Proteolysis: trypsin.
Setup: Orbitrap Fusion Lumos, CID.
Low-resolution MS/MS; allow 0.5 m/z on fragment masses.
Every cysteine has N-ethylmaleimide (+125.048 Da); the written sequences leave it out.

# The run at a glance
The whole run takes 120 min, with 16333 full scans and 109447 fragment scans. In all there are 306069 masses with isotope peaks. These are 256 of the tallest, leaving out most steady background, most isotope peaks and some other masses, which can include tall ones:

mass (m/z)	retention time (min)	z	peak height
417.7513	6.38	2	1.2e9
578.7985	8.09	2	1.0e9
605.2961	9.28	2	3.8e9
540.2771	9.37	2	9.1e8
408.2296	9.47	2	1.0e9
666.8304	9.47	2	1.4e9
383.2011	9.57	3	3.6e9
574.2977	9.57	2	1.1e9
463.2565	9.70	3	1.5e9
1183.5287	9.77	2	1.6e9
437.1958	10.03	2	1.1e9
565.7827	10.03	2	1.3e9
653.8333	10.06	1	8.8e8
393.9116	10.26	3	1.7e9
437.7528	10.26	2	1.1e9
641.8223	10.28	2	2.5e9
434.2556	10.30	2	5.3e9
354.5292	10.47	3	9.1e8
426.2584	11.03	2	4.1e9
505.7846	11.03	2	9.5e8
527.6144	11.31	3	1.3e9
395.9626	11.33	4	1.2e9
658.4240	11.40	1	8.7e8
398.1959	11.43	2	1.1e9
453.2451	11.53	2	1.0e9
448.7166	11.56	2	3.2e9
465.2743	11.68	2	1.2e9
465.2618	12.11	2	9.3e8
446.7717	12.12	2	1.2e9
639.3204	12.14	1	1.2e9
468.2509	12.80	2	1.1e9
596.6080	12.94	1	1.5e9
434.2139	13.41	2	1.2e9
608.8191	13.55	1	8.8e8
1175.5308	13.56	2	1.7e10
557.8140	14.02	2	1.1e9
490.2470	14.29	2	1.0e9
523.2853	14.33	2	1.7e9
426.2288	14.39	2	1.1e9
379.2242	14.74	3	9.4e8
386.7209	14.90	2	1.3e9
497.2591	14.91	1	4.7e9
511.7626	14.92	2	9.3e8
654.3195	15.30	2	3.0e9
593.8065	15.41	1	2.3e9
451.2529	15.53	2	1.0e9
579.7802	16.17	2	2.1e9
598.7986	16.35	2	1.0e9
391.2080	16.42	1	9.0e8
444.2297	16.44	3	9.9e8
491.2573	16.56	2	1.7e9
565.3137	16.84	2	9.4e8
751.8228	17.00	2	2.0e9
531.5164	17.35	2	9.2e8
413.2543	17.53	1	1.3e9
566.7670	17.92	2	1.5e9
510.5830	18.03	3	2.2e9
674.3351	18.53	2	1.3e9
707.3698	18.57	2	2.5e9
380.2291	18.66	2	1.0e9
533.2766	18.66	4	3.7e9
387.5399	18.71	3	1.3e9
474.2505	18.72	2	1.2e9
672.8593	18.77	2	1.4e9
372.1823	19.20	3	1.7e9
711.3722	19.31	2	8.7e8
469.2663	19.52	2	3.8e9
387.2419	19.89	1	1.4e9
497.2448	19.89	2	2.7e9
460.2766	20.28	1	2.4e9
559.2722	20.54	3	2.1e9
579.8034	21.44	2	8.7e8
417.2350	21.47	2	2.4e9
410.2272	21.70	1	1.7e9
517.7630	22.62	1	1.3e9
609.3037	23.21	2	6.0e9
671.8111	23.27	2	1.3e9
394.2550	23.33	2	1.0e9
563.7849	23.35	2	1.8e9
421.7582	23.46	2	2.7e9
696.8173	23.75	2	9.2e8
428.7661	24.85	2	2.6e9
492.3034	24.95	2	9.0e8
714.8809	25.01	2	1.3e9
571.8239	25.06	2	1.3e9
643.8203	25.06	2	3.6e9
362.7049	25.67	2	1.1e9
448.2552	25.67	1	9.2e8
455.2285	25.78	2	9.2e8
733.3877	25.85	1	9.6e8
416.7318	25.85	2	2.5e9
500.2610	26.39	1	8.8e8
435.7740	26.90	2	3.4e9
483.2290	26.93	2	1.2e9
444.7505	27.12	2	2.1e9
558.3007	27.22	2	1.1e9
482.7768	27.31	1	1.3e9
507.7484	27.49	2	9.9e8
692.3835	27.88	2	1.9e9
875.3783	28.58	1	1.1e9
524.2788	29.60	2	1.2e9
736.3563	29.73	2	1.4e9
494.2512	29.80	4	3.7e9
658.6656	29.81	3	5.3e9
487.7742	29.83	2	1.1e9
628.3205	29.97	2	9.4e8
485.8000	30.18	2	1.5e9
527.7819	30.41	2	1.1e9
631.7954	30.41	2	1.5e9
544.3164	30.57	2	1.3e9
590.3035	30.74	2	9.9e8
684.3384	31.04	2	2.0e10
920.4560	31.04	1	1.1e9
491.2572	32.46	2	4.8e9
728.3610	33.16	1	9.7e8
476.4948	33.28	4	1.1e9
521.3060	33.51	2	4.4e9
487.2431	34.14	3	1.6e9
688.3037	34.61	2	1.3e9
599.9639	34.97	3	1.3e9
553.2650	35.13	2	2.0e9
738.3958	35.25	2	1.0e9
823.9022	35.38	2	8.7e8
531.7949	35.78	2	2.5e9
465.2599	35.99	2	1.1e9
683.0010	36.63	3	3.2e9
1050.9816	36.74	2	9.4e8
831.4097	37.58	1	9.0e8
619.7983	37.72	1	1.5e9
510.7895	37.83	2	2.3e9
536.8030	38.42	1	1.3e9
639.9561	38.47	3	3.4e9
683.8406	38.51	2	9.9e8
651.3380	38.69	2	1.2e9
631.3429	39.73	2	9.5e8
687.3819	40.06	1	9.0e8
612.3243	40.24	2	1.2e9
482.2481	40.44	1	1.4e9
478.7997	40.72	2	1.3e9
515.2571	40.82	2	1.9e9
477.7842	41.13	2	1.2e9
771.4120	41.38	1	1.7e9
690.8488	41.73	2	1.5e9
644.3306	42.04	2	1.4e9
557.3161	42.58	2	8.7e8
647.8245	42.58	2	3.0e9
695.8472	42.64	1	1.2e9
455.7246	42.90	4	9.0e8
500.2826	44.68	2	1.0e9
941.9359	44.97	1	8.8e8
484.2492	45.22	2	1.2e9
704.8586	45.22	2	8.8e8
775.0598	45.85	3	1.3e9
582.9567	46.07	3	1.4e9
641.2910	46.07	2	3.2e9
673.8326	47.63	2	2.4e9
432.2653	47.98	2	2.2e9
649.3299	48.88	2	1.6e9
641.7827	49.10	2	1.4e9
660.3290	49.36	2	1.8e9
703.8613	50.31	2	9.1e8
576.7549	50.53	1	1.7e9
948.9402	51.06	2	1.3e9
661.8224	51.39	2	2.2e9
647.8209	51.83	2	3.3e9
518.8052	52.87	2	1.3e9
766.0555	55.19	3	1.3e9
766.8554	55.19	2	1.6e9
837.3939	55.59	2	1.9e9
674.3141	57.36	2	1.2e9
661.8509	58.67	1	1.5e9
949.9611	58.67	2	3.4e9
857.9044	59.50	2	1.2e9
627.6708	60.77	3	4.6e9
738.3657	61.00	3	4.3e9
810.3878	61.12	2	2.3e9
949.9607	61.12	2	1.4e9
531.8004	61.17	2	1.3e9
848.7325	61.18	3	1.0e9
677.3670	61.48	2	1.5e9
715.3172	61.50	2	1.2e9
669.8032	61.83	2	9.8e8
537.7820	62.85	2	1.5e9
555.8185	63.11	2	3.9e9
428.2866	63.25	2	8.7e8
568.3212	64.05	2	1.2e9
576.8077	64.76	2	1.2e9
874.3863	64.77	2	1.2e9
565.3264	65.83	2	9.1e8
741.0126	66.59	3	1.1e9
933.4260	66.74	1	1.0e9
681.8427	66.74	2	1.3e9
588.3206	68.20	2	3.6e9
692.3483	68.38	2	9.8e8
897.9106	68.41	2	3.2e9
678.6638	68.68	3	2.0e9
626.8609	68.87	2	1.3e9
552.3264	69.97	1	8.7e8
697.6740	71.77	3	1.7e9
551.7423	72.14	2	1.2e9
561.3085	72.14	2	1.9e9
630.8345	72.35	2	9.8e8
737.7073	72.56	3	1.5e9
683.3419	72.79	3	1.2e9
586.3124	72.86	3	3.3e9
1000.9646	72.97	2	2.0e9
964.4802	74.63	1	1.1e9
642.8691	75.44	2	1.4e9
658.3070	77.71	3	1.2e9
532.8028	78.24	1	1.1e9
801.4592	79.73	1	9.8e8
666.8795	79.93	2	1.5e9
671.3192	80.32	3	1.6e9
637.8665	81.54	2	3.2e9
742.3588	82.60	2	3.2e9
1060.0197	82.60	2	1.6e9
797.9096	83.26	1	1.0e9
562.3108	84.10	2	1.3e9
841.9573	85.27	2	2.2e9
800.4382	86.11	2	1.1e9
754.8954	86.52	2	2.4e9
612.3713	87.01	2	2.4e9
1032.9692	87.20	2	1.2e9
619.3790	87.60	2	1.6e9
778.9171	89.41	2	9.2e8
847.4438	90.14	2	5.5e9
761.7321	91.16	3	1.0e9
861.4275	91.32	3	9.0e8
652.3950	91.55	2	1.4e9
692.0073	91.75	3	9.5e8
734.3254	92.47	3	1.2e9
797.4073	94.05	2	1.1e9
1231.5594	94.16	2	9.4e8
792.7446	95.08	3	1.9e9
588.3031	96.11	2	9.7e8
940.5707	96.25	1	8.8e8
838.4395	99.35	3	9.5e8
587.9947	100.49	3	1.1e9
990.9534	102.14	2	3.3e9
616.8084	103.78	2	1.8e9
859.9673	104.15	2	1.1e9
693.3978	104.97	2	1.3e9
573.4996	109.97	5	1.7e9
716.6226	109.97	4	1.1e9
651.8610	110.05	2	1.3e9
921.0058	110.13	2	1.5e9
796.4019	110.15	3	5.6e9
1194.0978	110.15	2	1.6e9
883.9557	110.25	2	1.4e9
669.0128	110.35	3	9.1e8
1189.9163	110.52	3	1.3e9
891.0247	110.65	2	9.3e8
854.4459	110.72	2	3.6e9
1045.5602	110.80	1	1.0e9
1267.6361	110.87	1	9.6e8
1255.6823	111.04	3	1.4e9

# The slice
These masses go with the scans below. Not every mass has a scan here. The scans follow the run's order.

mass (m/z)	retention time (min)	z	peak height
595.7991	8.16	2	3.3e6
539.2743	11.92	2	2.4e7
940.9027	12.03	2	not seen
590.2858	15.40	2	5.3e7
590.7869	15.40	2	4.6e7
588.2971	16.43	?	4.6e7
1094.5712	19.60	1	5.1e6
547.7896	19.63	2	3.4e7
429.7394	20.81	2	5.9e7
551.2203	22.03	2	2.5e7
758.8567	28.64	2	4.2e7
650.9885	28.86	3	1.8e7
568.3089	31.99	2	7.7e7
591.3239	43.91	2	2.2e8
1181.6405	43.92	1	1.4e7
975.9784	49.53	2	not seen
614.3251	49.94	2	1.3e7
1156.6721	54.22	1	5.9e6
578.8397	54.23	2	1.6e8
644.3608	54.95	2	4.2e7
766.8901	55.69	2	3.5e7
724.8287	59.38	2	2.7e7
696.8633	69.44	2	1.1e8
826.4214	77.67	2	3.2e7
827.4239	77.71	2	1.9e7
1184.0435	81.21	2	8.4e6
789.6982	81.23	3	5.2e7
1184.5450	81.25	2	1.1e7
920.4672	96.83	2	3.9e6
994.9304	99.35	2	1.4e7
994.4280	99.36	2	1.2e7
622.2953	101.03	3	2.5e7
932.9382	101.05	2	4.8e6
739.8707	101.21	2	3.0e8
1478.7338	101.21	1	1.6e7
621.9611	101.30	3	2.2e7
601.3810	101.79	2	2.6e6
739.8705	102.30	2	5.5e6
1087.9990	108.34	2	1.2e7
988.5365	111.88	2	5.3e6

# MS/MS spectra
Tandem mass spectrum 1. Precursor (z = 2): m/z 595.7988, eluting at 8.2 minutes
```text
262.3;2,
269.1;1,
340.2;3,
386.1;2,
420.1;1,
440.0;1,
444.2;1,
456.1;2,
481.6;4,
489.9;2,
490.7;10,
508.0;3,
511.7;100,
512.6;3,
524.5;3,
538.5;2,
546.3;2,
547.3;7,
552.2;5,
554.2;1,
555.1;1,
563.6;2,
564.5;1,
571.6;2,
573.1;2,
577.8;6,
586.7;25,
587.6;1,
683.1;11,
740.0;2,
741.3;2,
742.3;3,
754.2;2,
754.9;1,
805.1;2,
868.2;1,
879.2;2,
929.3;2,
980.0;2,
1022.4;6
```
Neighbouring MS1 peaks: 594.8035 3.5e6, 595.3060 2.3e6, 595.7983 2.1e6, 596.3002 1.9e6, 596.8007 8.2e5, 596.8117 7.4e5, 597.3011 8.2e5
Peaks accounted for:
y7: 683.1
y8: 754.2
y11: 1022.4
y11^2: 511.7
y12^2: 547.3
b6: 508.0
prec-H2O^2: 586.7
Proposed sequence: PAPGNAPAEGGPR
Estimated confidence: high

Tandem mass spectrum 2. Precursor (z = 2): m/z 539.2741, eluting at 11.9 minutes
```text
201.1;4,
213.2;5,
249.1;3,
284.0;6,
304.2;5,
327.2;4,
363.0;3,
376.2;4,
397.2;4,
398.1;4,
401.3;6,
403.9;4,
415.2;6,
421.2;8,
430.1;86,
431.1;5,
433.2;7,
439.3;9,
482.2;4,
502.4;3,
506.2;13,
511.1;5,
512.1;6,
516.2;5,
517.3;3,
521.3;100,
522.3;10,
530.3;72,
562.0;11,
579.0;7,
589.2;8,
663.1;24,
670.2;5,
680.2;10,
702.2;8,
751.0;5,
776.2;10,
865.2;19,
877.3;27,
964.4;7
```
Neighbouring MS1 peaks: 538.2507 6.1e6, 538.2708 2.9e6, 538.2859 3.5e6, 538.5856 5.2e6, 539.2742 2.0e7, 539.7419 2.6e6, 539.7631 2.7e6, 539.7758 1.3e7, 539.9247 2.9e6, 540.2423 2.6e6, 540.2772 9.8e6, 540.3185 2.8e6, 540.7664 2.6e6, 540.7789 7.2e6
Peaks accounted for:
y2: 304.2
y3: 433.2
y4: 562.0
y5: 663.1
y6: 776.2
y7: 877.3
y7^2: 439.3
y8: 964.4
b2: 201.1
b5: 516.2
y7-H2O^2: 430.1
b3-H2O: 284.0
b4-H2O: 397.2
prec-H2O^2: 530.3
Proposed sequence: ISTLTEEER
Estimated confidence: high

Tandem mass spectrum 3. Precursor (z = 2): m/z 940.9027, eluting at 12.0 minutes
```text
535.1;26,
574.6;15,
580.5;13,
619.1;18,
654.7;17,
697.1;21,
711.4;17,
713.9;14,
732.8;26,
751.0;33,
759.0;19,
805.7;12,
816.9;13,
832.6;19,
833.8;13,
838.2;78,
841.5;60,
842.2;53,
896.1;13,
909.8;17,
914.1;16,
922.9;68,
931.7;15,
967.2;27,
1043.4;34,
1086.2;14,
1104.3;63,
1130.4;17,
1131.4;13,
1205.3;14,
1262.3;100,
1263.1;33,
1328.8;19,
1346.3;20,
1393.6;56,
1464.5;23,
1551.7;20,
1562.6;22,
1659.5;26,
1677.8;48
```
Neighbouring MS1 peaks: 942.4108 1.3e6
Peaks accounted for:
y5: 535.1
y7: 751.0
y8: 838.2
y9: 967.2
y10: 1104.3
y11: 1205.3
y12: 1262.3
y13: 1393.6
y13^2: 697.1
y14: 1464.5
y14^2: 732.8
y15: 1551.7
y16^2: 841.5
b6: 619.1
b9: 914.1
b10: 1043.4
b11: 1130.4
b13: 1346.3
b15: 1562.6
b16: 1677.8
b16-H2O: 1659.5
prec-H2O^2: 931.7
b11+i: 1131.4
Proposed sequence: VVMSAMGTHESSESEDGK
Estimated confidence: high

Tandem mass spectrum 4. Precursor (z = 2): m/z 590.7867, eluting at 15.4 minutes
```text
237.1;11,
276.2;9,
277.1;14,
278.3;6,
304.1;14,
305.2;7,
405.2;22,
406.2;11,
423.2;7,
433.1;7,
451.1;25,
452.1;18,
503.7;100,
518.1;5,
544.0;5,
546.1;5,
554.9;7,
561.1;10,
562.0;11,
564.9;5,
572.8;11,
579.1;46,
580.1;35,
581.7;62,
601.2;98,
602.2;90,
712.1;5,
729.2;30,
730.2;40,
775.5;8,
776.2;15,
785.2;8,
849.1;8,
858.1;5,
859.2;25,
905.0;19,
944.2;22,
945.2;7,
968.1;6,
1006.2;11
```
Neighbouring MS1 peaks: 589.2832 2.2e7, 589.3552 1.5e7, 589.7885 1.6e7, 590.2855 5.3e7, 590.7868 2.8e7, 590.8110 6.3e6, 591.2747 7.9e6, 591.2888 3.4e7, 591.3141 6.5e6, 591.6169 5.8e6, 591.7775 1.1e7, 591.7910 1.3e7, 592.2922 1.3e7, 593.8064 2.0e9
Peaks accounted for:
y2: 276.2
y3: 405.2
y5: 601.2
y6: 729.2
y8^2: 503.7
b4: 451.1
b5: 579.1
b7: 775.5
b3-H2O: 304.1
b4-H2O: 433.1
b5-H2O: 561.1
b5-NH3: 562.0
a4: 423.2
prec-H2O^2: 581.7
Proposed sequence: SSFEQPVETR isolated at M+1
Estimated confidence: high

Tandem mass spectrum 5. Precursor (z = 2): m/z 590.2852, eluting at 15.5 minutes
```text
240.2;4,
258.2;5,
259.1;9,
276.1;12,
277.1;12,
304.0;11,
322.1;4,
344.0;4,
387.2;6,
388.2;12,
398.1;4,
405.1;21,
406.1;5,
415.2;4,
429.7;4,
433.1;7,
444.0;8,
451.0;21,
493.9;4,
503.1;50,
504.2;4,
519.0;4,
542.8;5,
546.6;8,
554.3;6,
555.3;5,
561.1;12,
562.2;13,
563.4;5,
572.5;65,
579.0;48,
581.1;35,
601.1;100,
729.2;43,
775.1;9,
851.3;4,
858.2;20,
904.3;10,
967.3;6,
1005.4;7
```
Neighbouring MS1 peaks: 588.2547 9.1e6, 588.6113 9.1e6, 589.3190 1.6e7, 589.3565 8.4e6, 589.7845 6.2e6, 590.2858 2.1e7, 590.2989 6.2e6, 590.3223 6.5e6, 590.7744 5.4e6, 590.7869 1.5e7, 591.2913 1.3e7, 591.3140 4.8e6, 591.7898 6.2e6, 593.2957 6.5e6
Peaks accounted for:
y2: 276.1
y3: 405.1
y5: 601.1
y6: 729.2
y7: 858.2
y7^2: 429.7
y8^2: 503.1
y9^2: 546.6
b3: 322.1
b4: 451.0
b5: 579.0
b7: 775.1
b8: 904.3
y2-NH3: 259.1
y3-H2O: 387.2
b3-H2O: 304.0
b4-H2O: 433.1
b5-H2O: 561.1
b5-NH3: 562.2
prec-H2O^2: 581.1
y3+i: 406.1
Proposed sequence: SSFEQPVETR
Estimated confidence: high

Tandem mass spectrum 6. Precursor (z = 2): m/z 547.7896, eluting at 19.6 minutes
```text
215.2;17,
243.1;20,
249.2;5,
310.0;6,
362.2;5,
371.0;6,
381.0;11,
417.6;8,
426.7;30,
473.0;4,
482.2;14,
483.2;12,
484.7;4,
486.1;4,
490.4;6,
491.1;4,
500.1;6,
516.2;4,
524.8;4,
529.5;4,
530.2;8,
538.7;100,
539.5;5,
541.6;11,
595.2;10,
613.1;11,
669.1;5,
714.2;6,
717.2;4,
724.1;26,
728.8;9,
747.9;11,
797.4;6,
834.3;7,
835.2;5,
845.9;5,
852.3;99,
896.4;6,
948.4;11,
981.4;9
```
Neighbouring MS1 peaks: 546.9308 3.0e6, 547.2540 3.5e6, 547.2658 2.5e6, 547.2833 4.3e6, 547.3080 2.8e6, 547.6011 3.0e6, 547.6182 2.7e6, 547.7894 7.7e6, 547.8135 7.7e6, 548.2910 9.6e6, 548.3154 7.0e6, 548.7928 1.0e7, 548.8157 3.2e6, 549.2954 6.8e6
Peaks accounted for:
y2: 310.0
y3: 381.0
y4: 482.2
y5: 595.2
y6: 724.1
y7: 852.3
y7^2: 426.7
y8: 981.4
y8^2: 491.1
b2: 243.1
b3: 371.0
b4: 500.1
b5: 613.1
b6: 714.2
b8: 948.4
y7-H2O: 834.3
y7-H2O^2: 417.6
prec-H2O^2: 538.7
Proposed sequence: IEQELTAYK
Estimated confidence: high

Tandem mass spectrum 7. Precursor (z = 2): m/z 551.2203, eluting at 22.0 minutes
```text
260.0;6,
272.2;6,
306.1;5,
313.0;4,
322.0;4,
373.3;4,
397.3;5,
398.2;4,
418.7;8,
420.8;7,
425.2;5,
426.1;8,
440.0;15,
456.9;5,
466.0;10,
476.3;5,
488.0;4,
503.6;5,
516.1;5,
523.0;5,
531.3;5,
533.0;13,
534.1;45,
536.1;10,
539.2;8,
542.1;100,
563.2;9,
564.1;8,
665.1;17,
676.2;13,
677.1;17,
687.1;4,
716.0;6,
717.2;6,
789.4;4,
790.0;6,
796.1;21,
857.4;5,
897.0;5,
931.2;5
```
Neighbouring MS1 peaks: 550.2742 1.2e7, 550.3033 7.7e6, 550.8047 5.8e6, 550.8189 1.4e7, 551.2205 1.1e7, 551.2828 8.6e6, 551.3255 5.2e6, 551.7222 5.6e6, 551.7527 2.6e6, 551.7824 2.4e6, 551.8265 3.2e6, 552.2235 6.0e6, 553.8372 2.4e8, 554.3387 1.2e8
Peaks accounted for:
y4: 536.1
y5: 665.1
y6: 796.1
b3: 306.1
prec-H2O^2: 542.1
Proposed sequence: FGTMEDMDR
Estimated confidence: high

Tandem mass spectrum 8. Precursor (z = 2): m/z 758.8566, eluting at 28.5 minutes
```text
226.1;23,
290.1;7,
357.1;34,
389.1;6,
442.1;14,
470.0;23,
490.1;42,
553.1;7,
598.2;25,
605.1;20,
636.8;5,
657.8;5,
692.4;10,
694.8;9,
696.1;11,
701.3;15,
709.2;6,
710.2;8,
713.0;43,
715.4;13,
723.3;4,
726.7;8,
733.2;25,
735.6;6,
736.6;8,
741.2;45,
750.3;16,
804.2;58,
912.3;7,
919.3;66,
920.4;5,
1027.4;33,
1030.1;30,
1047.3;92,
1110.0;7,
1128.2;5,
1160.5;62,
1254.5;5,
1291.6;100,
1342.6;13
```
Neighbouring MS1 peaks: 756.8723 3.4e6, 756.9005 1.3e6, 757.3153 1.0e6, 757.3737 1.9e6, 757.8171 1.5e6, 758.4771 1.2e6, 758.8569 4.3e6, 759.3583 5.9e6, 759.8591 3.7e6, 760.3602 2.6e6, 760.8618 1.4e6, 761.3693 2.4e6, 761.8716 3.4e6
Peaks accounted for:
y2: 290.1
y3: 389.1
y4: 490.1
y5: 605.1
y6: 733.2
y7: 804.2
y8: 919.3
y9: 1047.3
y10: 1160.5
y11: 1291.6
y12^2: 710.2
b2: 226.1
b3: 357.1
b4: 470.0
b5: 598.2
b6: 713.0
b8: 912.3
b9: 1027.4
b10: 1128.2
b12: 1342.6
y12-H2O^2: 701.3
b6-NH3: 696.1
a4: 442.1
y8+i: 920.4
Proposed sequence: PQMIQDAQDTVDR
Estimated confidence: high

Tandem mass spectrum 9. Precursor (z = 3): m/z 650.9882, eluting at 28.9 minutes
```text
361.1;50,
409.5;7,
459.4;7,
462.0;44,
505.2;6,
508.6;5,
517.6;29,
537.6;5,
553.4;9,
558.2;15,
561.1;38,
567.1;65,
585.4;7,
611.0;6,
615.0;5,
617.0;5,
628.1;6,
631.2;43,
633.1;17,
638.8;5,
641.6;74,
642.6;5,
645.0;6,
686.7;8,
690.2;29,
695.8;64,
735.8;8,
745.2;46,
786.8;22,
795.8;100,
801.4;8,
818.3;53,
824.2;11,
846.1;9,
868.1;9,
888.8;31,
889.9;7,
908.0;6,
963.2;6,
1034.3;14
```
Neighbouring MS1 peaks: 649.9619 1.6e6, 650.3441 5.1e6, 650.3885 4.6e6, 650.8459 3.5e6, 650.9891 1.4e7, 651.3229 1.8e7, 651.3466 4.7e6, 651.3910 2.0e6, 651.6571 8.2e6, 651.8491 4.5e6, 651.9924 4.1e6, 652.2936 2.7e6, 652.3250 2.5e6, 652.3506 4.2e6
Peaks accounted for:
y3: 361.1
y4: 462.0
y5: 561.1
y6: 690.2
y7: 818.3
y7^2: 409.5
y8^2: 459.4
y15^2: 868.1
b8: 963.2
b9: 1034.3
b9^2: 517.6
b10^2: 567.1
b11^2: 631.2
b12^2: 695.8
b13^2: 745.2
b14^2: 795.8
b15^2: 824.2
b16^2: 888.8
b9-H2O^2: 508.6
b10-H2O^2: 558.2
b12-H2O^2: 686.7
b14-H2O^2: 786.8
prec-H2O^3: 645.0
Proposed sequence: SQTRPTYEAVQEVTGER
Estimated confidence: high

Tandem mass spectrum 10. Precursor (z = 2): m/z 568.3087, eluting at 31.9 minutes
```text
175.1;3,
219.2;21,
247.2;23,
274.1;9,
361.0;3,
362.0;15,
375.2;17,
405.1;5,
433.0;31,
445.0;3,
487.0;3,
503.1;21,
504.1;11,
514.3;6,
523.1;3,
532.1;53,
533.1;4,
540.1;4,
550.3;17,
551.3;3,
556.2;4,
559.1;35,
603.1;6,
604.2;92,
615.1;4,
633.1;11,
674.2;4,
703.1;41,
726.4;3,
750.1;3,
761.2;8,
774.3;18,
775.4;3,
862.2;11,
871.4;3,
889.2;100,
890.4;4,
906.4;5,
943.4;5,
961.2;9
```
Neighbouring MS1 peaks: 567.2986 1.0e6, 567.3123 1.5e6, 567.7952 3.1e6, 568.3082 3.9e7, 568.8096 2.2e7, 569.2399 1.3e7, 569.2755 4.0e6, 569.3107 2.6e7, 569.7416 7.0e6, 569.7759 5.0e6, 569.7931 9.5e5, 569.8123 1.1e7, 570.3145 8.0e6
Peaks accounted for:
y1: 175.1
y2: 274.1
y3: 375.2
y4: 503.1
y5: 604.2
y6: 703.1
y7: 774.3
y8: 889.2
b3: 362.0
b4: 433.0
b5: 532.1
b6: 633.1
b7: 761.2
b8: 862.2
b9: 961.2
y8-H2O: 871.4
b6-H2O: 615.1
b9-H2O: 943.4
a4: 405.1
prec-H2O^2: 559.1
b5+i: 533.1
y7+i: 775.4
y8+i: 890.4
Proposed sequence: FVDAVTQTVR
Estimated confidence: high

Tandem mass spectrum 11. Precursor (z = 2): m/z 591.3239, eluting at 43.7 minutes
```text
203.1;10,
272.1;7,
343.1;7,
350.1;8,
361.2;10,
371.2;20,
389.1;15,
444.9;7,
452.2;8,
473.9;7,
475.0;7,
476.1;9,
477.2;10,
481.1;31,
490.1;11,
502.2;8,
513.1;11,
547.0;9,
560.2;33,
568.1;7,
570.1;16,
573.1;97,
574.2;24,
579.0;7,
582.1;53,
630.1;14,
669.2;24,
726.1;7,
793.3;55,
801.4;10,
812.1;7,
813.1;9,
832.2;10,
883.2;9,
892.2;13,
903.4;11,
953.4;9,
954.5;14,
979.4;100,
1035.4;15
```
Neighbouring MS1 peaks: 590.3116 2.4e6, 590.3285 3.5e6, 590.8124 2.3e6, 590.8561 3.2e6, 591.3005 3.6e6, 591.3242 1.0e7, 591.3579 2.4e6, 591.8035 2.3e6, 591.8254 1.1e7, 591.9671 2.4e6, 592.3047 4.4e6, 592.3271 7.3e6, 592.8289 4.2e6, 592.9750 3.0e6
Peaks accounted for:
y4: 502.2
y6: 793.3
y8: 979.4
y8^2: 490.1
b2: 203.1
b9: 1035.4
b3-H2O: 272.1
a4: 361.2
y3-H2O or b4-H2O: 371.2
b4 or y3: 389.1
prec-H2O^2: 582.1
Proposed sequence: TTSVYQIIEK
Estimated confidence: high

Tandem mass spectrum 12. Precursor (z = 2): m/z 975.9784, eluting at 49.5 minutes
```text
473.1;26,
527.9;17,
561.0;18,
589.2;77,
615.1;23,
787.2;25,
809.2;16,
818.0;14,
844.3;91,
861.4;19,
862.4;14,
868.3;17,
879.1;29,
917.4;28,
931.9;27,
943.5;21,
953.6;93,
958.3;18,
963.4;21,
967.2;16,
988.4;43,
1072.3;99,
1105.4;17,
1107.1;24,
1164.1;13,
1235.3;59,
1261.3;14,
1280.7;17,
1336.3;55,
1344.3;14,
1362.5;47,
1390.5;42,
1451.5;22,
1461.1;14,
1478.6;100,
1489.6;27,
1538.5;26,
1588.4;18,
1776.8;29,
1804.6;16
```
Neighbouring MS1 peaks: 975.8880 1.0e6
Peaks accounted for:
y8: 917.4
y9: 988.4
y11: 1280.7
y13: 1478.6
y14^2: 818.0
y15^2: 868.3
b4: 473.1
b8: 963.4
b12: 1390.5
b13: 1489.6
b16: 1776.8
prec-H2O^2: 967.2
Proposed sequence: SQTRPTYEAVQEVTGER
Estimated confidence: high

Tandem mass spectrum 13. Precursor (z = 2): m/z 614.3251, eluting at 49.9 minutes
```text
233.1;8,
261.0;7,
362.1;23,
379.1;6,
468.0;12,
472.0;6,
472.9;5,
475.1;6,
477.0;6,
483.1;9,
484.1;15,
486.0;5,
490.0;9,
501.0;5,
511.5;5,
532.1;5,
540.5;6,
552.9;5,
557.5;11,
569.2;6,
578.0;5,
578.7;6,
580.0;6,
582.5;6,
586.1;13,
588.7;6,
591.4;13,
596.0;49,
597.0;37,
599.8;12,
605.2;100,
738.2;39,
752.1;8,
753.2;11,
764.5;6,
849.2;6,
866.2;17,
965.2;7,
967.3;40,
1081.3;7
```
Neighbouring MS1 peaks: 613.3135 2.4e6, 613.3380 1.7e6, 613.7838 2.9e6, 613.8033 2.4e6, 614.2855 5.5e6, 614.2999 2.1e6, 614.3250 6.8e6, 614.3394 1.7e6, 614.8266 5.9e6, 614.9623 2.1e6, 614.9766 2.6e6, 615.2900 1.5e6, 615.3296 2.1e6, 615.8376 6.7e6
Peaks accounted for:
y3: 379.1
y6: 738.2
y7: 866.2
y8: 967.3
y8^2: 484.1
y9^2: 557.5
b2: 261.0
b3: 362.1
b4: 490.0
b9: 1081.3
y8-H2O^2: 475.1
b4-H2O: 472.0
b5-H2O: 569.2
a2: 233.1
prec-H2O^2: 605.2
Proposed sequence: LFTQPYVMTK
Estimated confidence: fairly high

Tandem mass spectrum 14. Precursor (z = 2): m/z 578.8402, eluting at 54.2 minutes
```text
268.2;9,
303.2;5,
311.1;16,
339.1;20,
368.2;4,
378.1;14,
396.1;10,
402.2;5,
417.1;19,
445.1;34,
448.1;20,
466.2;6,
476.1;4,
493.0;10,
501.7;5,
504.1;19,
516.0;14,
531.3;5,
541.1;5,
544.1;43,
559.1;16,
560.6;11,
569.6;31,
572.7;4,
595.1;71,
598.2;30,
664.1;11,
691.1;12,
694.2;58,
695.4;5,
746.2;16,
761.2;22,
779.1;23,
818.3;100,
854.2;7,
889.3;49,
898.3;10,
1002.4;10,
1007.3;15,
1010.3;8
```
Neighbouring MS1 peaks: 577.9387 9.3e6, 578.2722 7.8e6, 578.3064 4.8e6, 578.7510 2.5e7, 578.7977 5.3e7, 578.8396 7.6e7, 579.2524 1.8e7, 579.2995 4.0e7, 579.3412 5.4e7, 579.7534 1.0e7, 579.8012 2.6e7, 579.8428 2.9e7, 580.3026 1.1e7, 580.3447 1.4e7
Peaks accounted for:
y3: 303.2
y4: 402.2
y6: 598.2
y7: 761.2
y8: 818.3
y9: 889.3
y9^2: 445.1
y10: 1002.4
y10^2: 501.7
b3: 268.2
b4: 339.1
b5: 396.1
b6: 559.1
b9: 854.2
b11: 1010.3
b5-H2O: 378.1
b6-H2O: 541.1
a4: 311.1
a5: 368.2
a6: 531.3
prec-H2O^2: 569.6
Proposed sequence: GPLAGYPVVGVK
Estimated confidence: high

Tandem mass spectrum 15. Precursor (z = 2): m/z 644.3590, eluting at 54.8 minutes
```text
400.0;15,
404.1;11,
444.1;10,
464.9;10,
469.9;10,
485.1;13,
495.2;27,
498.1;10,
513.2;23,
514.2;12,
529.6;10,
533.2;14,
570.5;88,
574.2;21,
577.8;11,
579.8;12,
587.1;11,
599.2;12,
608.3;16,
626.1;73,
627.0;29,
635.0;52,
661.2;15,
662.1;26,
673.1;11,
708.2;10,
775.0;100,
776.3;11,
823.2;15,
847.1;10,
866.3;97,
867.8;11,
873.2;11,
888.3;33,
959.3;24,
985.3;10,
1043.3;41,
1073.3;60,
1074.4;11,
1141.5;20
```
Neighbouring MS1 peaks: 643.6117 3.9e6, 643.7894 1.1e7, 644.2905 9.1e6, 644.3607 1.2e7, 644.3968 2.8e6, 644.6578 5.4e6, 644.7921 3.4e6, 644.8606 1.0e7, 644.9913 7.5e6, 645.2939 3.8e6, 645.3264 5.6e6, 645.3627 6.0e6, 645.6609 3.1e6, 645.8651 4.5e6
Peaks accounted for:
y4: 404.1
y5: 533.2
y6: 662.1
y7: 775.0
y8: 888.3
y9: 959.3
y10: 1073.3
b4: 400.0
b5: 513.2
b6: 626.1
b9: 985.3
b11: 1141.5
b5-H2O: 495.2
b6-H2O: 608.3
b8-H2O: 866.3
a5: 485.1
prec-H2O^2: 635.0
b6+i: 627.0
y10+i: 1074.4
Proposed sequence: TINAIIEETGVK
Estimated confidence: high

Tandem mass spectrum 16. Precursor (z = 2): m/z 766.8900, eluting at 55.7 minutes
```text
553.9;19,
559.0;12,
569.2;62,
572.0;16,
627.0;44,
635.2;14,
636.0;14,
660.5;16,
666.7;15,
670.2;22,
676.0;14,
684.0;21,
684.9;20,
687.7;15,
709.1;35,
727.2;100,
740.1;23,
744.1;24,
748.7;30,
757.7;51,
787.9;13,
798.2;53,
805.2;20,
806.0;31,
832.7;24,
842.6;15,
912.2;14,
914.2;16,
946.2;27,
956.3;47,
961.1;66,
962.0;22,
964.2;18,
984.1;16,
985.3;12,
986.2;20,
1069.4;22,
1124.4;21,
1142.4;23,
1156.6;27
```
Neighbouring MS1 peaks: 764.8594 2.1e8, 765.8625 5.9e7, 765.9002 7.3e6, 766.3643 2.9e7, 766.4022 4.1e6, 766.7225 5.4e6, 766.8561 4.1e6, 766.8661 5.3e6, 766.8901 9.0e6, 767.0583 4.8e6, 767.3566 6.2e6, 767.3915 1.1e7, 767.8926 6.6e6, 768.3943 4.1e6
Peaks accounted for:
y5: 569.2
y6: 670.2
y7: 727.2
y8: 798.2
y9: 961.1
y10: 1124.4
b5: 572.0
b7: 806.0
b9: 964.2
b9-H2O: 946.2
b5-H2O or y10-H2O^2: 553.9
prec-H2O^2: 757.7
y9+i: 962.0
Proposed sequence: YASSYYAGTPALIR
Estimated confidence: fairly high

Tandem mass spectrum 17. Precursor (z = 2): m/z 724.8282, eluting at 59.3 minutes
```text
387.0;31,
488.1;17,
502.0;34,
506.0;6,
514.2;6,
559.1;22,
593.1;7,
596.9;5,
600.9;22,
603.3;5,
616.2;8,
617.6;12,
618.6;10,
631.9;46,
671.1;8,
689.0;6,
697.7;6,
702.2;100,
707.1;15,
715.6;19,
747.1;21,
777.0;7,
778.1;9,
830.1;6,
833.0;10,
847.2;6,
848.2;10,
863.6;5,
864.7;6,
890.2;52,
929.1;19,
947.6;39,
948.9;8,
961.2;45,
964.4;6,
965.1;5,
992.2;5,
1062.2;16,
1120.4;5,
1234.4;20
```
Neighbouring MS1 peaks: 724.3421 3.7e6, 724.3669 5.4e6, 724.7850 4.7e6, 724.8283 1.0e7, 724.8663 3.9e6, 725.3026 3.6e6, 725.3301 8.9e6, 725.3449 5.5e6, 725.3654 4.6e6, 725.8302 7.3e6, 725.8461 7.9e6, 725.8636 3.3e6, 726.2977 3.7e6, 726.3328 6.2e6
Peaks accounted for:
y3: 387.0
y4: 502.0
y5: 600.9
y6: 702.2
y7: 833.0
y8: 890.2
y9: 961.2
y12^2: 631.9
b5: 488.1
b6: 559.1
b7: 616.2
b8: 747.1
b9: 848.2
b11: 1062.2
b9-H2O: 830.1
b10-H2O: 929.1
prec-H2O^2: 715.6
Proposed sequence: ADMGLAGMTVDPDR
Estimated confidence: high

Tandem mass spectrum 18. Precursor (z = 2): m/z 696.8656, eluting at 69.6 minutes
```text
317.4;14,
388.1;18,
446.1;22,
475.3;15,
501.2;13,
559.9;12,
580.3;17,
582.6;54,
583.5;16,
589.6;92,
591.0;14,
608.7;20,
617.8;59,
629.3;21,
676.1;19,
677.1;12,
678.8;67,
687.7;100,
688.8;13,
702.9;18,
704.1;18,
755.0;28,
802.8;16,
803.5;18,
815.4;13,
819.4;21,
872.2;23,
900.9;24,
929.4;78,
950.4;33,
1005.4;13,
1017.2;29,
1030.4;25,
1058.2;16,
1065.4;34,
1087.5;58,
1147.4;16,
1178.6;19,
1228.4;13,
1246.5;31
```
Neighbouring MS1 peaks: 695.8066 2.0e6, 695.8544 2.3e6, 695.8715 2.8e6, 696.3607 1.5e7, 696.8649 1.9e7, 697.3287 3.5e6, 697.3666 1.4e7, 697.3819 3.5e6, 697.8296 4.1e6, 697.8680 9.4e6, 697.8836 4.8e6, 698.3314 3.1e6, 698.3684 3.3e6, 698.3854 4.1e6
Peaks accounted for:
y4: 388.1
y5: 501.2
y6: 629.3
y7: 815.4
y9: 929.4
y10: 1030.4
y11: 1087.5
y12^2: 617.8
b10: 1005.4
b12: 1147.4
b13: 1246.5
y12-H2O^2: 608.7
b5-H2O: 446.1
prec-H2O^2: 687.7
Proposed sequence: TGFGTGGWQLAAVK
Estimated confidence: high

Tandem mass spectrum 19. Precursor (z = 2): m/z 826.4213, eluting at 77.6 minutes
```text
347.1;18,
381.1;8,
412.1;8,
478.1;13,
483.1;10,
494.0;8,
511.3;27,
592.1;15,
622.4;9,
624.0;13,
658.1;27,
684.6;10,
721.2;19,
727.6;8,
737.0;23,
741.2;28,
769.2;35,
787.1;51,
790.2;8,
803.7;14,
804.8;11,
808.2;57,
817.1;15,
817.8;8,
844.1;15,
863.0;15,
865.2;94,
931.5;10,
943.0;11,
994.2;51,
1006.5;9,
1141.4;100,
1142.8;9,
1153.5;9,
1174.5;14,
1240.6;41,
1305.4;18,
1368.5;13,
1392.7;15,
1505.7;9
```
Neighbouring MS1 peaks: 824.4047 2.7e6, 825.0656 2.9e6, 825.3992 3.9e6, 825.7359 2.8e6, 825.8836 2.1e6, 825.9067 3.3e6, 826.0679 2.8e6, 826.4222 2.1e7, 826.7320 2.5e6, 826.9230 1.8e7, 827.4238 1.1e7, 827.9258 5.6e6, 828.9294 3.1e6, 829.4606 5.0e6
Peaks accounted for:
y3: 347.1
y4: 478.1
y5: 592.1
y6: 721.2
y7: 808.2
y8: 865.2
y9: 994.2
y10: 1141.4
y11: 1240.6
y12: 1368.5
y12^2: 684.6
y13^2: 741.2
b4: 412.1
b5: 511.3
b6: 658.1
b7: 787.1
b8: 844.1
b9: 931.5
b11: 1174.5
b12: 1305.4
b13: 1392.7
b14: 1505.7
y7-H2O: 790.2
b5-NH3: 494.0
b7-H2O: 769.2
a5: 483.1
prec-H2O^2: 817.1
Proposed sequence: AVIQVFEGSENMSLK
Estimated confidence: high

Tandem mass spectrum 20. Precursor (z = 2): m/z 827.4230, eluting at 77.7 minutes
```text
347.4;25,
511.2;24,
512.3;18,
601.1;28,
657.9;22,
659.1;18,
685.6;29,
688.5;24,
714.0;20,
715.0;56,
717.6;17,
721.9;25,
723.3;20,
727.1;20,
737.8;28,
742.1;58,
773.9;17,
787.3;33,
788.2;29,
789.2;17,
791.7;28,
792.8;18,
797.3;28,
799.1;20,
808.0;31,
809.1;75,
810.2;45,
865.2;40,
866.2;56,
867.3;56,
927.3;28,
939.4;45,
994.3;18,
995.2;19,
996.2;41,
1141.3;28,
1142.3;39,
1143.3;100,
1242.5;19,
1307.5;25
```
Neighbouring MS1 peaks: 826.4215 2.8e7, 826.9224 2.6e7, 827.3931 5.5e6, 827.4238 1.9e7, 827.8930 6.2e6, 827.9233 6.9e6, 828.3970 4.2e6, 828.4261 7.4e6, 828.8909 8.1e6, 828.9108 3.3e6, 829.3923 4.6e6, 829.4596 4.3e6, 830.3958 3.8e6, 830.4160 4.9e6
Peaks accounted for:
y7: 808.0
y8: 865.2
y9: 994.3
y10: 1141.3
b5: 511.2
b7: 787.3
Proposed sequence: AVIQVFEGSENMSLK isolated at M+2
Estimated confidence: very low
Not ruled out: AVIQVFEGSEN(+0.98)MSLK isolated at M+1 (very low)

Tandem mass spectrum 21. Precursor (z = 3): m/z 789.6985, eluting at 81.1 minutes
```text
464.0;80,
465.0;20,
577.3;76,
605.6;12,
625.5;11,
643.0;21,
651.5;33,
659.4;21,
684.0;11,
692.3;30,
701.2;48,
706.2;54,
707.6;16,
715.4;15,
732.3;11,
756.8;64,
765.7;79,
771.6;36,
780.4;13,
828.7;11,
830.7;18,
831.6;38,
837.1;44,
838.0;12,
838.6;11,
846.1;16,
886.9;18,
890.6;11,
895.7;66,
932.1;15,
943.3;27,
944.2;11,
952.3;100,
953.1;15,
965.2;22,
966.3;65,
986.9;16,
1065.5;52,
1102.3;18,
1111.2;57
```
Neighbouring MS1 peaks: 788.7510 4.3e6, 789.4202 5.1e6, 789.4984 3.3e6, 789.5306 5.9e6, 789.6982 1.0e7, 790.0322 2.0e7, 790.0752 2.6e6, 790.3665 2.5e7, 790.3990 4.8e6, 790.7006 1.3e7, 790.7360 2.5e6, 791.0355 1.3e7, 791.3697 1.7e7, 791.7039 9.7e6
Peaks accounted for:
y4: 464.0
y5: 577.3
y6: 706.2
y7: 837.1
y8: 966.3
y9: 1065.5
y13^2: 771.6
b11^2: 651.5
b12^2: 701.2
b13^2: 765.7
b14^2: 831.6
b15^2: 895.7
b16^2: 952.3
b19^2: 1111.2
b16-H2O^2: 943.3
b12-H2O^2 or b6-H2O: 692.3
y4+i: 465.0
y7+i: 838.0
Proposed sequence: TDIHENDNSYLVEMELPGYK
Estimated confidence: fairly high

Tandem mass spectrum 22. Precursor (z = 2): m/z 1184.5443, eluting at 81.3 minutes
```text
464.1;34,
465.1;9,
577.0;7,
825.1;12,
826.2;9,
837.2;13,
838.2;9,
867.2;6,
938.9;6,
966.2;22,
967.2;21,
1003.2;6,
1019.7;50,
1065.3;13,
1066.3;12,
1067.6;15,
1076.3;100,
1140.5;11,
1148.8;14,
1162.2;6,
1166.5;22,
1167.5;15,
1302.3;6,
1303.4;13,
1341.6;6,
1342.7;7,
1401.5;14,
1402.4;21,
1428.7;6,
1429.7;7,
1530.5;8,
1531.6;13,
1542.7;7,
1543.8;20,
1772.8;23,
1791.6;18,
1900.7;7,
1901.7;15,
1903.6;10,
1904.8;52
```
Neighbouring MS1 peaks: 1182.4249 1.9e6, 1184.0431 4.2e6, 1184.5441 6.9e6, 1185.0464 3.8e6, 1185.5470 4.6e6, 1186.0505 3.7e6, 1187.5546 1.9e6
Peaks accounted for:
y4: 464.1
y5: 577.0
y7: 837.2
y8: 966.2
y9: 1065.3
y11: 1341.6
y13: 1542.7
y16: 1900.7
y17^2: 1019.7
y18^2: 1076.3
b7: 825.1
b11: 1302.3
b12: 1401.5
b13: 1530.5
b16: 1903.6
y4+i: 465.1
y7+i: 838.2
Proposed sequence: TDIHENDNSYLVEMELPGYK isolated at M+1
Estimated confidence: medium
Not ruled out: TDIHEN(+0.98)DNSYLVEMELPGYK (very low); TDIHENDN(+0.98)SYLVEMELPGYK (very low)

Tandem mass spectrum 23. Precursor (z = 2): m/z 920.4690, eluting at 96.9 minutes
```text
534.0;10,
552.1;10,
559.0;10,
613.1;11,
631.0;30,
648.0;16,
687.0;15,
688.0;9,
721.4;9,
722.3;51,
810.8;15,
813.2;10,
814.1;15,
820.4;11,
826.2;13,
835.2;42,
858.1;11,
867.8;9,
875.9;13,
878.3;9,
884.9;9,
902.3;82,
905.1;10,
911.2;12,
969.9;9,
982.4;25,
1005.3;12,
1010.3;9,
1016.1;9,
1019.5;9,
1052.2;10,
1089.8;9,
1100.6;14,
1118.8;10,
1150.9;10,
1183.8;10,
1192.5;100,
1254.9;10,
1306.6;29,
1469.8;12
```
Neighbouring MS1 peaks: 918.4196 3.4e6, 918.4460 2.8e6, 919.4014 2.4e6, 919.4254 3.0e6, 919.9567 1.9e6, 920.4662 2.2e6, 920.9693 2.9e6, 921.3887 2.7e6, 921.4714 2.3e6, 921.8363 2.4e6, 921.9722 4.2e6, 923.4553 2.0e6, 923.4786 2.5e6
Peaks accounted for:
y7: 559.0
y8: 722.3
y9: 835.2
y10: 982.4
y12: 1192.5
y13: 1306.6
y14: 1469.8
b5: 534.0
b6: 648.0
b8: 858.1
b9: 1005.3
b6-NH3: 631.0
prec-H2O^2: 911.2
Proposed sequence: PGDTYNPLFIYGGAGLGK
Estimated confidence: fairly high

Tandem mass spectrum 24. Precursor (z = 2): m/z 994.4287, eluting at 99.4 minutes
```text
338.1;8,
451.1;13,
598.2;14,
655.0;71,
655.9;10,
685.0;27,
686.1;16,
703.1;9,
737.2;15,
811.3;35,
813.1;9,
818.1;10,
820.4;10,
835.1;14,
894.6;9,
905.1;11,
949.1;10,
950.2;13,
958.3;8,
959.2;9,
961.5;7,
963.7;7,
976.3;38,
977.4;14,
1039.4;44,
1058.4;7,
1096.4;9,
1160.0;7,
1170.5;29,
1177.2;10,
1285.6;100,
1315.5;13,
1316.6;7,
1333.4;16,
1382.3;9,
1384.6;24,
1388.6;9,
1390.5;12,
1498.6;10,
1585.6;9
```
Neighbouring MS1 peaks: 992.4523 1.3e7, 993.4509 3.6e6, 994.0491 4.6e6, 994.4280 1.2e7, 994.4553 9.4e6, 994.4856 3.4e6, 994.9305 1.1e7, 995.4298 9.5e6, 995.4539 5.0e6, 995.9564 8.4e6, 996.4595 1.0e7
Peaks accounted for:
y2: 338.1
y3: 451.1
y4: 598.2
y5: 655.0
y7: 811.3
y8: 1039.4
y9: 1170.5
y10: 1285.6
y11: 1384.6
y12: 1498.6
y13: 1585.6
y15^2: 894.6
b7: 703.1
b8: 818.1
b9: 949.1
b10: 1177.2
b12: 1333.4
b13: 1390.5
y6-NH3: 737.2
b7-H2O: 685.0
b12-H2O: 1315.5
y5+i: 655.9
b12-H2O+i: 1316.6
Proposed sequence: EASDSNVDMCGVGFLYR
Estimated confidence: high

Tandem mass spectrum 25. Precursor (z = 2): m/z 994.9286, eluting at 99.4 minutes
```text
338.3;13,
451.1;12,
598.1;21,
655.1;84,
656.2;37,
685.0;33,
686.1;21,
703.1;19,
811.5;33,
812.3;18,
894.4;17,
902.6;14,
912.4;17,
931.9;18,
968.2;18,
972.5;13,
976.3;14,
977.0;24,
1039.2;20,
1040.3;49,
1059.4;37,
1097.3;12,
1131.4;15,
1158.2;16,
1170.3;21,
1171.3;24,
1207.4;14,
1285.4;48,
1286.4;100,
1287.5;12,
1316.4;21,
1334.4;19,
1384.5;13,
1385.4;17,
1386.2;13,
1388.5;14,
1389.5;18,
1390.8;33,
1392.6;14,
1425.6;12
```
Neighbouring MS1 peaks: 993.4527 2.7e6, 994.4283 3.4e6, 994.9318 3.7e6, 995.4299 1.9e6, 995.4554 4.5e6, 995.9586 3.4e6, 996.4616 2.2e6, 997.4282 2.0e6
Peaks accounted for:
y2: 338.3
y3: 451.1
y4: 598.1
y5: 655.1
y7: 811.5
y8: 1039.2
y9: 1170.3
y10: 1285.4
y11: 1384.5
y15^2: 894.4
b7: 703.1
b7-H2O: 685.0
b12-NH3: 1316.4
y5+i: 656.2
y7+i: 812.3
Proposed sequence: EASDSNVDMCGVGFLYR isolated at M+1
Estimated confidence: high

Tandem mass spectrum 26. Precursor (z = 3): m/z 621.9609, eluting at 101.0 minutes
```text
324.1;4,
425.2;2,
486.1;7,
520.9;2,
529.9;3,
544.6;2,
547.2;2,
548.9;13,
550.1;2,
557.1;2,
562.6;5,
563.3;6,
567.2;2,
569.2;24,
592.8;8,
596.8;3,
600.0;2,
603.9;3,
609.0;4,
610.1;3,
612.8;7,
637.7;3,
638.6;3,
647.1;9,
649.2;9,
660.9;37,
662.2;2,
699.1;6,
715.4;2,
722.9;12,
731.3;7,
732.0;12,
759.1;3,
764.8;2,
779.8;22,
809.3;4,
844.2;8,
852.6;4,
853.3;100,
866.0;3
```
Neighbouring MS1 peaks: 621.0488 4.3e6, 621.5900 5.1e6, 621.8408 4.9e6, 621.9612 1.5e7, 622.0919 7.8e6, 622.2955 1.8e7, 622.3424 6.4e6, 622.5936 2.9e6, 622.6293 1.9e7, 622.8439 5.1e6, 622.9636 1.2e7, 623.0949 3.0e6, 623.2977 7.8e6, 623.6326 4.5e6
Peaks accounted for:
y5: 647.1
y9^2: 592.8
y11^2: 722.9
y13^2: 853.3
b5: 567.2
y12^2 or b13^2: 779.8
Proposed sequence: SAFNFIHACTPIMMR
Estimated confidence: high

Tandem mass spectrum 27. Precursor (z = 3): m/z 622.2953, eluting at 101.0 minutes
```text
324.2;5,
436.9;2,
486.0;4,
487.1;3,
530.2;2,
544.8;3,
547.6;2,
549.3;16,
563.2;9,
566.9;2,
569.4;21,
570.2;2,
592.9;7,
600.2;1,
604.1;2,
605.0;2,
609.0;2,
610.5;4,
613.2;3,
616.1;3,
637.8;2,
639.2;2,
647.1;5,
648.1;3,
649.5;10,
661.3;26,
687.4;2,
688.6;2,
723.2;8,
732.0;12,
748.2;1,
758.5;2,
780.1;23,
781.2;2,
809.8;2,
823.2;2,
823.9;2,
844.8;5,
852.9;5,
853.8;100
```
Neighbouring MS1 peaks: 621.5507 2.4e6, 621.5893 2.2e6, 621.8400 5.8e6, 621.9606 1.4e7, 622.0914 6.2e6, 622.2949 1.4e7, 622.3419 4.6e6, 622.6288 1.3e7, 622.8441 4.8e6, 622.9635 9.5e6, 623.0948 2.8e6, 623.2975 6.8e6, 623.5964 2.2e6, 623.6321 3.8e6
Peaks accounted for:
y5^2: 324.2
y10^2: 649.5
y13^2: 853.8
y13^3: 569.4
b5-H2O: 549.3
y12^2 or b13^2: 780.1
prec-H2O^3: 616.1
Proposed sequence: SAFNFIHACTPIMMR isolated at M+1
Estimated confidence: high

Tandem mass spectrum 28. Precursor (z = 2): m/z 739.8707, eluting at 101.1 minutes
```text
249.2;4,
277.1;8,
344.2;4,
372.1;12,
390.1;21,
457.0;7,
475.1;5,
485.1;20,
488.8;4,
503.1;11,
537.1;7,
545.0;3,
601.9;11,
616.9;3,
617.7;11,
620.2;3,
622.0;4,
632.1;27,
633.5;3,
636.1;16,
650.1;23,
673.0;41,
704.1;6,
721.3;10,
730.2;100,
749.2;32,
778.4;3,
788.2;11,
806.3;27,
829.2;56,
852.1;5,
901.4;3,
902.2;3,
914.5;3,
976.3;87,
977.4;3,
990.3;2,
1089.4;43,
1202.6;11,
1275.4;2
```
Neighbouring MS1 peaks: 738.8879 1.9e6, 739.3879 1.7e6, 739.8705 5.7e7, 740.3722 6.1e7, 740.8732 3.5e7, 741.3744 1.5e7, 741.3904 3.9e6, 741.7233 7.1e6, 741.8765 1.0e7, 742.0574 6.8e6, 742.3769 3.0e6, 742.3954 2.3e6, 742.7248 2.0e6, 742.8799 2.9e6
Peaks accounted for:
y6: 673.0
y7: 730.2
y8: 829.2
y9: 976.3
y10: 1089.4
y10^2: 545.0
y11: 1202.6
y11^2: 601.9
b2: 277.1
b3: 390.1
b4: 503.1
b5: 650.1
b6: 749.2
b7: 806.3
b9: 990.3
b11: 1275.4
b3-H2O: 372.1
b4-H2O: 485.1
b5-H2O: 632.1
b7-H2O: 788.2
a4: 475.1
a5: 622.0
a6: 721.3
a7: 778.4
y9+i: 977.4
Proposed sequence: EFIIFVGPSGCGK
Estimated confidence: high

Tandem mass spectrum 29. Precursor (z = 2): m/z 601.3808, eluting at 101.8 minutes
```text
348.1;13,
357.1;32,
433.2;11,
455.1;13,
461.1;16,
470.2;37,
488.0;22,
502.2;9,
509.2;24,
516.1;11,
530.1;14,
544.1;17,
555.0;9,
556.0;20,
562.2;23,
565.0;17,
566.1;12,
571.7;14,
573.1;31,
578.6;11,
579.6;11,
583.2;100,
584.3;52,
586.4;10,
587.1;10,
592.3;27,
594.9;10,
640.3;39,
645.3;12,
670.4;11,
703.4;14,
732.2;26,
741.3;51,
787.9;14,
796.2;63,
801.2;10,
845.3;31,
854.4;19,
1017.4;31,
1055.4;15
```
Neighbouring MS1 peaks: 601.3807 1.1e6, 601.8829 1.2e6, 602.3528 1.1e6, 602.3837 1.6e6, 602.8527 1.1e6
Peaks accounted for:
y3: 357.1
y4: 470.2
y5: 583.2
y6: 640.3
y7: 741.3
y8: 854.4
y9: 1017.4
y9^2: 509.2
b3: 348.1
b4: 461.1
b5: 562.2
b7: 732.2
b8: 845.3
b10: 1055.4
b5-H2O: 544.1
prec-H2O^2: 592.3
Proposed sequence: LAYITGILPIK
Estimated confidence: low
Not ruled out: LAYLTGILPIK (low)

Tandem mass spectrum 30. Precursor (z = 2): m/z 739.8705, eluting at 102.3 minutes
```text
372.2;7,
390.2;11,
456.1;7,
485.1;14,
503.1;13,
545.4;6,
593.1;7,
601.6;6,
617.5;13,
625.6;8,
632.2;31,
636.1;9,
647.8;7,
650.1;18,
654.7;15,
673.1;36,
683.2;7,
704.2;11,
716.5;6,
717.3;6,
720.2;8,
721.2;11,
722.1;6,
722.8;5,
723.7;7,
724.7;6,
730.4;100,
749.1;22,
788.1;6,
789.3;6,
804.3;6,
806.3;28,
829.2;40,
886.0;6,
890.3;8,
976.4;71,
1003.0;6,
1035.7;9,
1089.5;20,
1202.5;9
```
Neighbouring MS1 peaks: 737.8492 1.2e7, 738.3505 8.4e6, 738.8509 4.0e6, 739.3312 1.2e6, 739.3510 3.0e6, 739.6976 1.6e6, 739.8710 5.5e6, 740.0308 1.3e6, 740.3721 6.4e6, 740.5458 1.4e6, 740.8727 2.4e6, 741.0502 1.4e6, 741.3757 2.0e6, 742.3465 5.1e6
Same precursor as scan 28. The peaks in common include that scan's b7, y6, y8, y9, y10, y10^2, y11 and y11^2.
Peaks accounted for:
y6: 673.1
y8: 829.2
y9: 976.4
y10: 1089.5
y10^2: 545.4
y11: 1202.5
y11^2: 601.6
b3: 390.2
b4: 503.1
b5: 650.1
b6: 749.1
b7: 806.3
b3-H2O: 372.2
b4-H2O: 485.1
b5-H2O: 632.2
b7-H2O: 788.1
b7-NH3: 789.3
a6: 721.2
Proposed sequence: EFIIFVGPSGCGK
Estimated confidence: high

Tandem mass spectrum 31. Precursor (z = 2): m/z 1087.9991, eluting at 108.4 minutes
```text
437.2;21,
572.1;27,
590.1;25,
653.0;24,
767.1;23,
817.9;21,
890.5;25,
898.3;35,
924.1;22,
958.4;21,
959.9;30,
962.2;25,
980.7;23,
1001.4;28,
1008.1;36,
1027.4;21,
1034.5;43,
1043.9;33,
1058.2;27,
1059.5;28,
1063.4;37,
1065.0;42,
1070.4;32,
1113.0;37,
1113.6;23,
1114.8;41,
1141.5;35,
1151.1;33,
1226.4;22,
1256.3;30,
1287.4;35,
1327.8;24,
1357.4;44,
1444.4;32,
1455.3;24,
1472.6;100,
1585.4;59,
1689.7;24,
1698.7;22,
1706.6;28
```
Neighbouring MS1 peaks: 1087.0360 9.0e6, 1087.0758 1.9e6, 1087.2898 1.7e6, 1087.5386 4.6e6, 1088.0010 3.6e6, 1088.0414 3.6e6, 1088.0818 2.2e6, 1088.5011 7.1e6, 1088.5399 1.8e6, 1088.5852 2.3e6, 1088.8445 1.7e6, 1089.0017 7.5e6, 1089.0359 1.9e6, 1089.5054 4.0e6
Peaks accounted for:
y3: 437.2
y5: 653.0
y6: 767.1
y7: 898.3
y8: 1027.4
y9: 1141.5
y10: 1256.3
y11: 1357.4
y12: 1472.6
y13: 1585.4
y14: 1698.7
b5: 590.1
b9: 1034.5
b5-H2O: 572.1
Proposed sequence: ISLYLLDTDNEMNSEFDR
Estimated confidence: high

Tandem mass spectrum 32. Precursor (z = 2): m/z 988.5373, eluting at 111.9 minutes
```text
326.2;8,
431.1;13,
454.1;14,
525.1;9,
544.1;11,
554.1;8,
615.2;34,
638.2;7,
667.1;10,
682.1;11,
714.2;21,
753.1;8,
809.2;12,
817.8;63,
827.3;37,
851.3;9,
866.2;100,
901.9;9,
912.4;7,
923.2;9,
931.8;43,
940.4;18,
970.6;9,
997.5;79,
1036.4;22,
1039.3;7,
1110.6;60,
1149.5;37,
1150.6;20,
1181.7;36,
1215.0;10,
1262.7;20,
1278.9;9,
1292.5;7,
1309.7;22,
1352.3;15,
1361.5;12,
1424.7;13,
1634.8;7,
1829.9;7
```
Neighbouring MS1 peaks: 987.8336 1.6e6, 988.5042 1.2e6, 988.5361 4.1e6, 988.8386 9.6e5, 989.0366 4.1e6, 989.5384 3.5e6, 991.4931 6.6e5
Peaks accounted for:
y3: 431.1
y4: 544.1
y5: 615.2
y6: 714.2
y7: 827.3
y8: 940.4
y9: 997.5
y10: 1110.6
y11: 1181.7
y12: 1309.7
y13: 1424.7
y15: 1634.8
y15^2: 817.8
y16^2: 931.8
b5: 667.1
b7: 866.2
b9: 1036.4
b10: 1149.5
b11: 1262.7
b12: 1361.5
b16: 1829.9
y12-NH3: 1292.5
b10+i: 1150.6
Proposed sequence: (+42.01)-ACPLDQAIGLLVAIFHK
Estimated confidence: high

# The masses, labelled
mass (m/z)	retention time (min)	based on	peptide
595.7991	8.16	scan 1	PAPGNAPAEGGPR
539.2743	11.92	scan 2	ISTLTEEER
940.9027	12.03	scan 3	VVMSAMGTHESSESEDGK
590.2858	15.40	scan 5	SSFEQPVETR
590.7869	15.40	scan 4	SSFEQPVETR isolated at M+1
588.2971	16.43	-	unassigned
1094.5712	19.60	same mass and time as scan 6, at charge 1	IEQELTAYK
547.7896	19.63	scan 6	IEQELTAYK
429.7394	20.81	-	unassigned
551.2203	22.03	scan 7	FGTMEDMDR
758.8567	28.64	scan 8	PQMIQDAQDTVDR
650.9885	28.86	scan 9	SQTRPTYEAVQEVTGER
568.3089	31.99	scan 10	FVDAVTQTVR
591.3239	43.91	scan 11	TTSVYQIIEK
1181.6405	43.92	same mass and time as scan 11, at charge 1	TTSVYQIIEK
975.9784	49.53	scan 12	SQTRPTYEAVQEVTGER
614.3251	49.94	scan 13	LFTQPYVMTK
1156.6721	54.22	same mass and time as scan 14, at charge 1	GPLAGYPVVGVK
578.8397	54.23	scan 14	GPLAGYPVVGVK
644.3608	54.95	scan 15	TINAIIEETGVK
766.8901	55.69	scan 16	YASSYYAGTPALIR
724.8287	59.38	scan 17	ADMGLAGMTVDPDR
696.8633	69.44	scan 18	TGFGTGGWQLAAVK
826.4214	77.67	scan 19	AVIQVFEGSENMSLK
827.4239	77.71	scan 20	AVIQVFEGSENMSLK isolated at M+2 (only a guess)
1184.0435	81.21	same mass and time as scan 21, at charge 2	TDIHENDNSYLVEMELPGYK
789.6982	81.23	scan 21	TDIHENDNSYLVEMELPGYK
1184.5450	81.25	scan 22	TDIHENDNSYLVEMELPGYK isolated at M+1 (uncertain)
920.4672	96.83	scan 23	PGDTYNPLFIYGGAGLGK
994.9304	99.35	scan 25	EASDSNVDMCGVGFLYR isolated at M+1
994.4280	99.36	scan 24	EASDSNVDMCGVGFLYR
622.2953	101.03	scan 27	SAFNFIHACTPIMMR isolated at M+1
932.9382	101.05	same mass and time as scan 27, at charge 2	SAFNFIHACTPIMMR isolated at M+1
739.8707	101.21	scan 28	EFIIFVGPSGCGK
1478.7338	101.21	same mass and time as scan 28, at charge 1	EFIIFVGPSGCGK
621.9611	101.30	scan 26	SAFNFIHACTPIMMR
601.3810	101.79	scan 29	LAYITGILPIK (I or L uncertain)
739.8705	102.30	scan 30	EFIIFVGPSGCGK
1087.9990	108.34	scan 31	ISLYLLDTDNEMNSEFDR
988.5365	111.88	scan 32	(+42.01)-ACPLDQAIGLLVAIFHK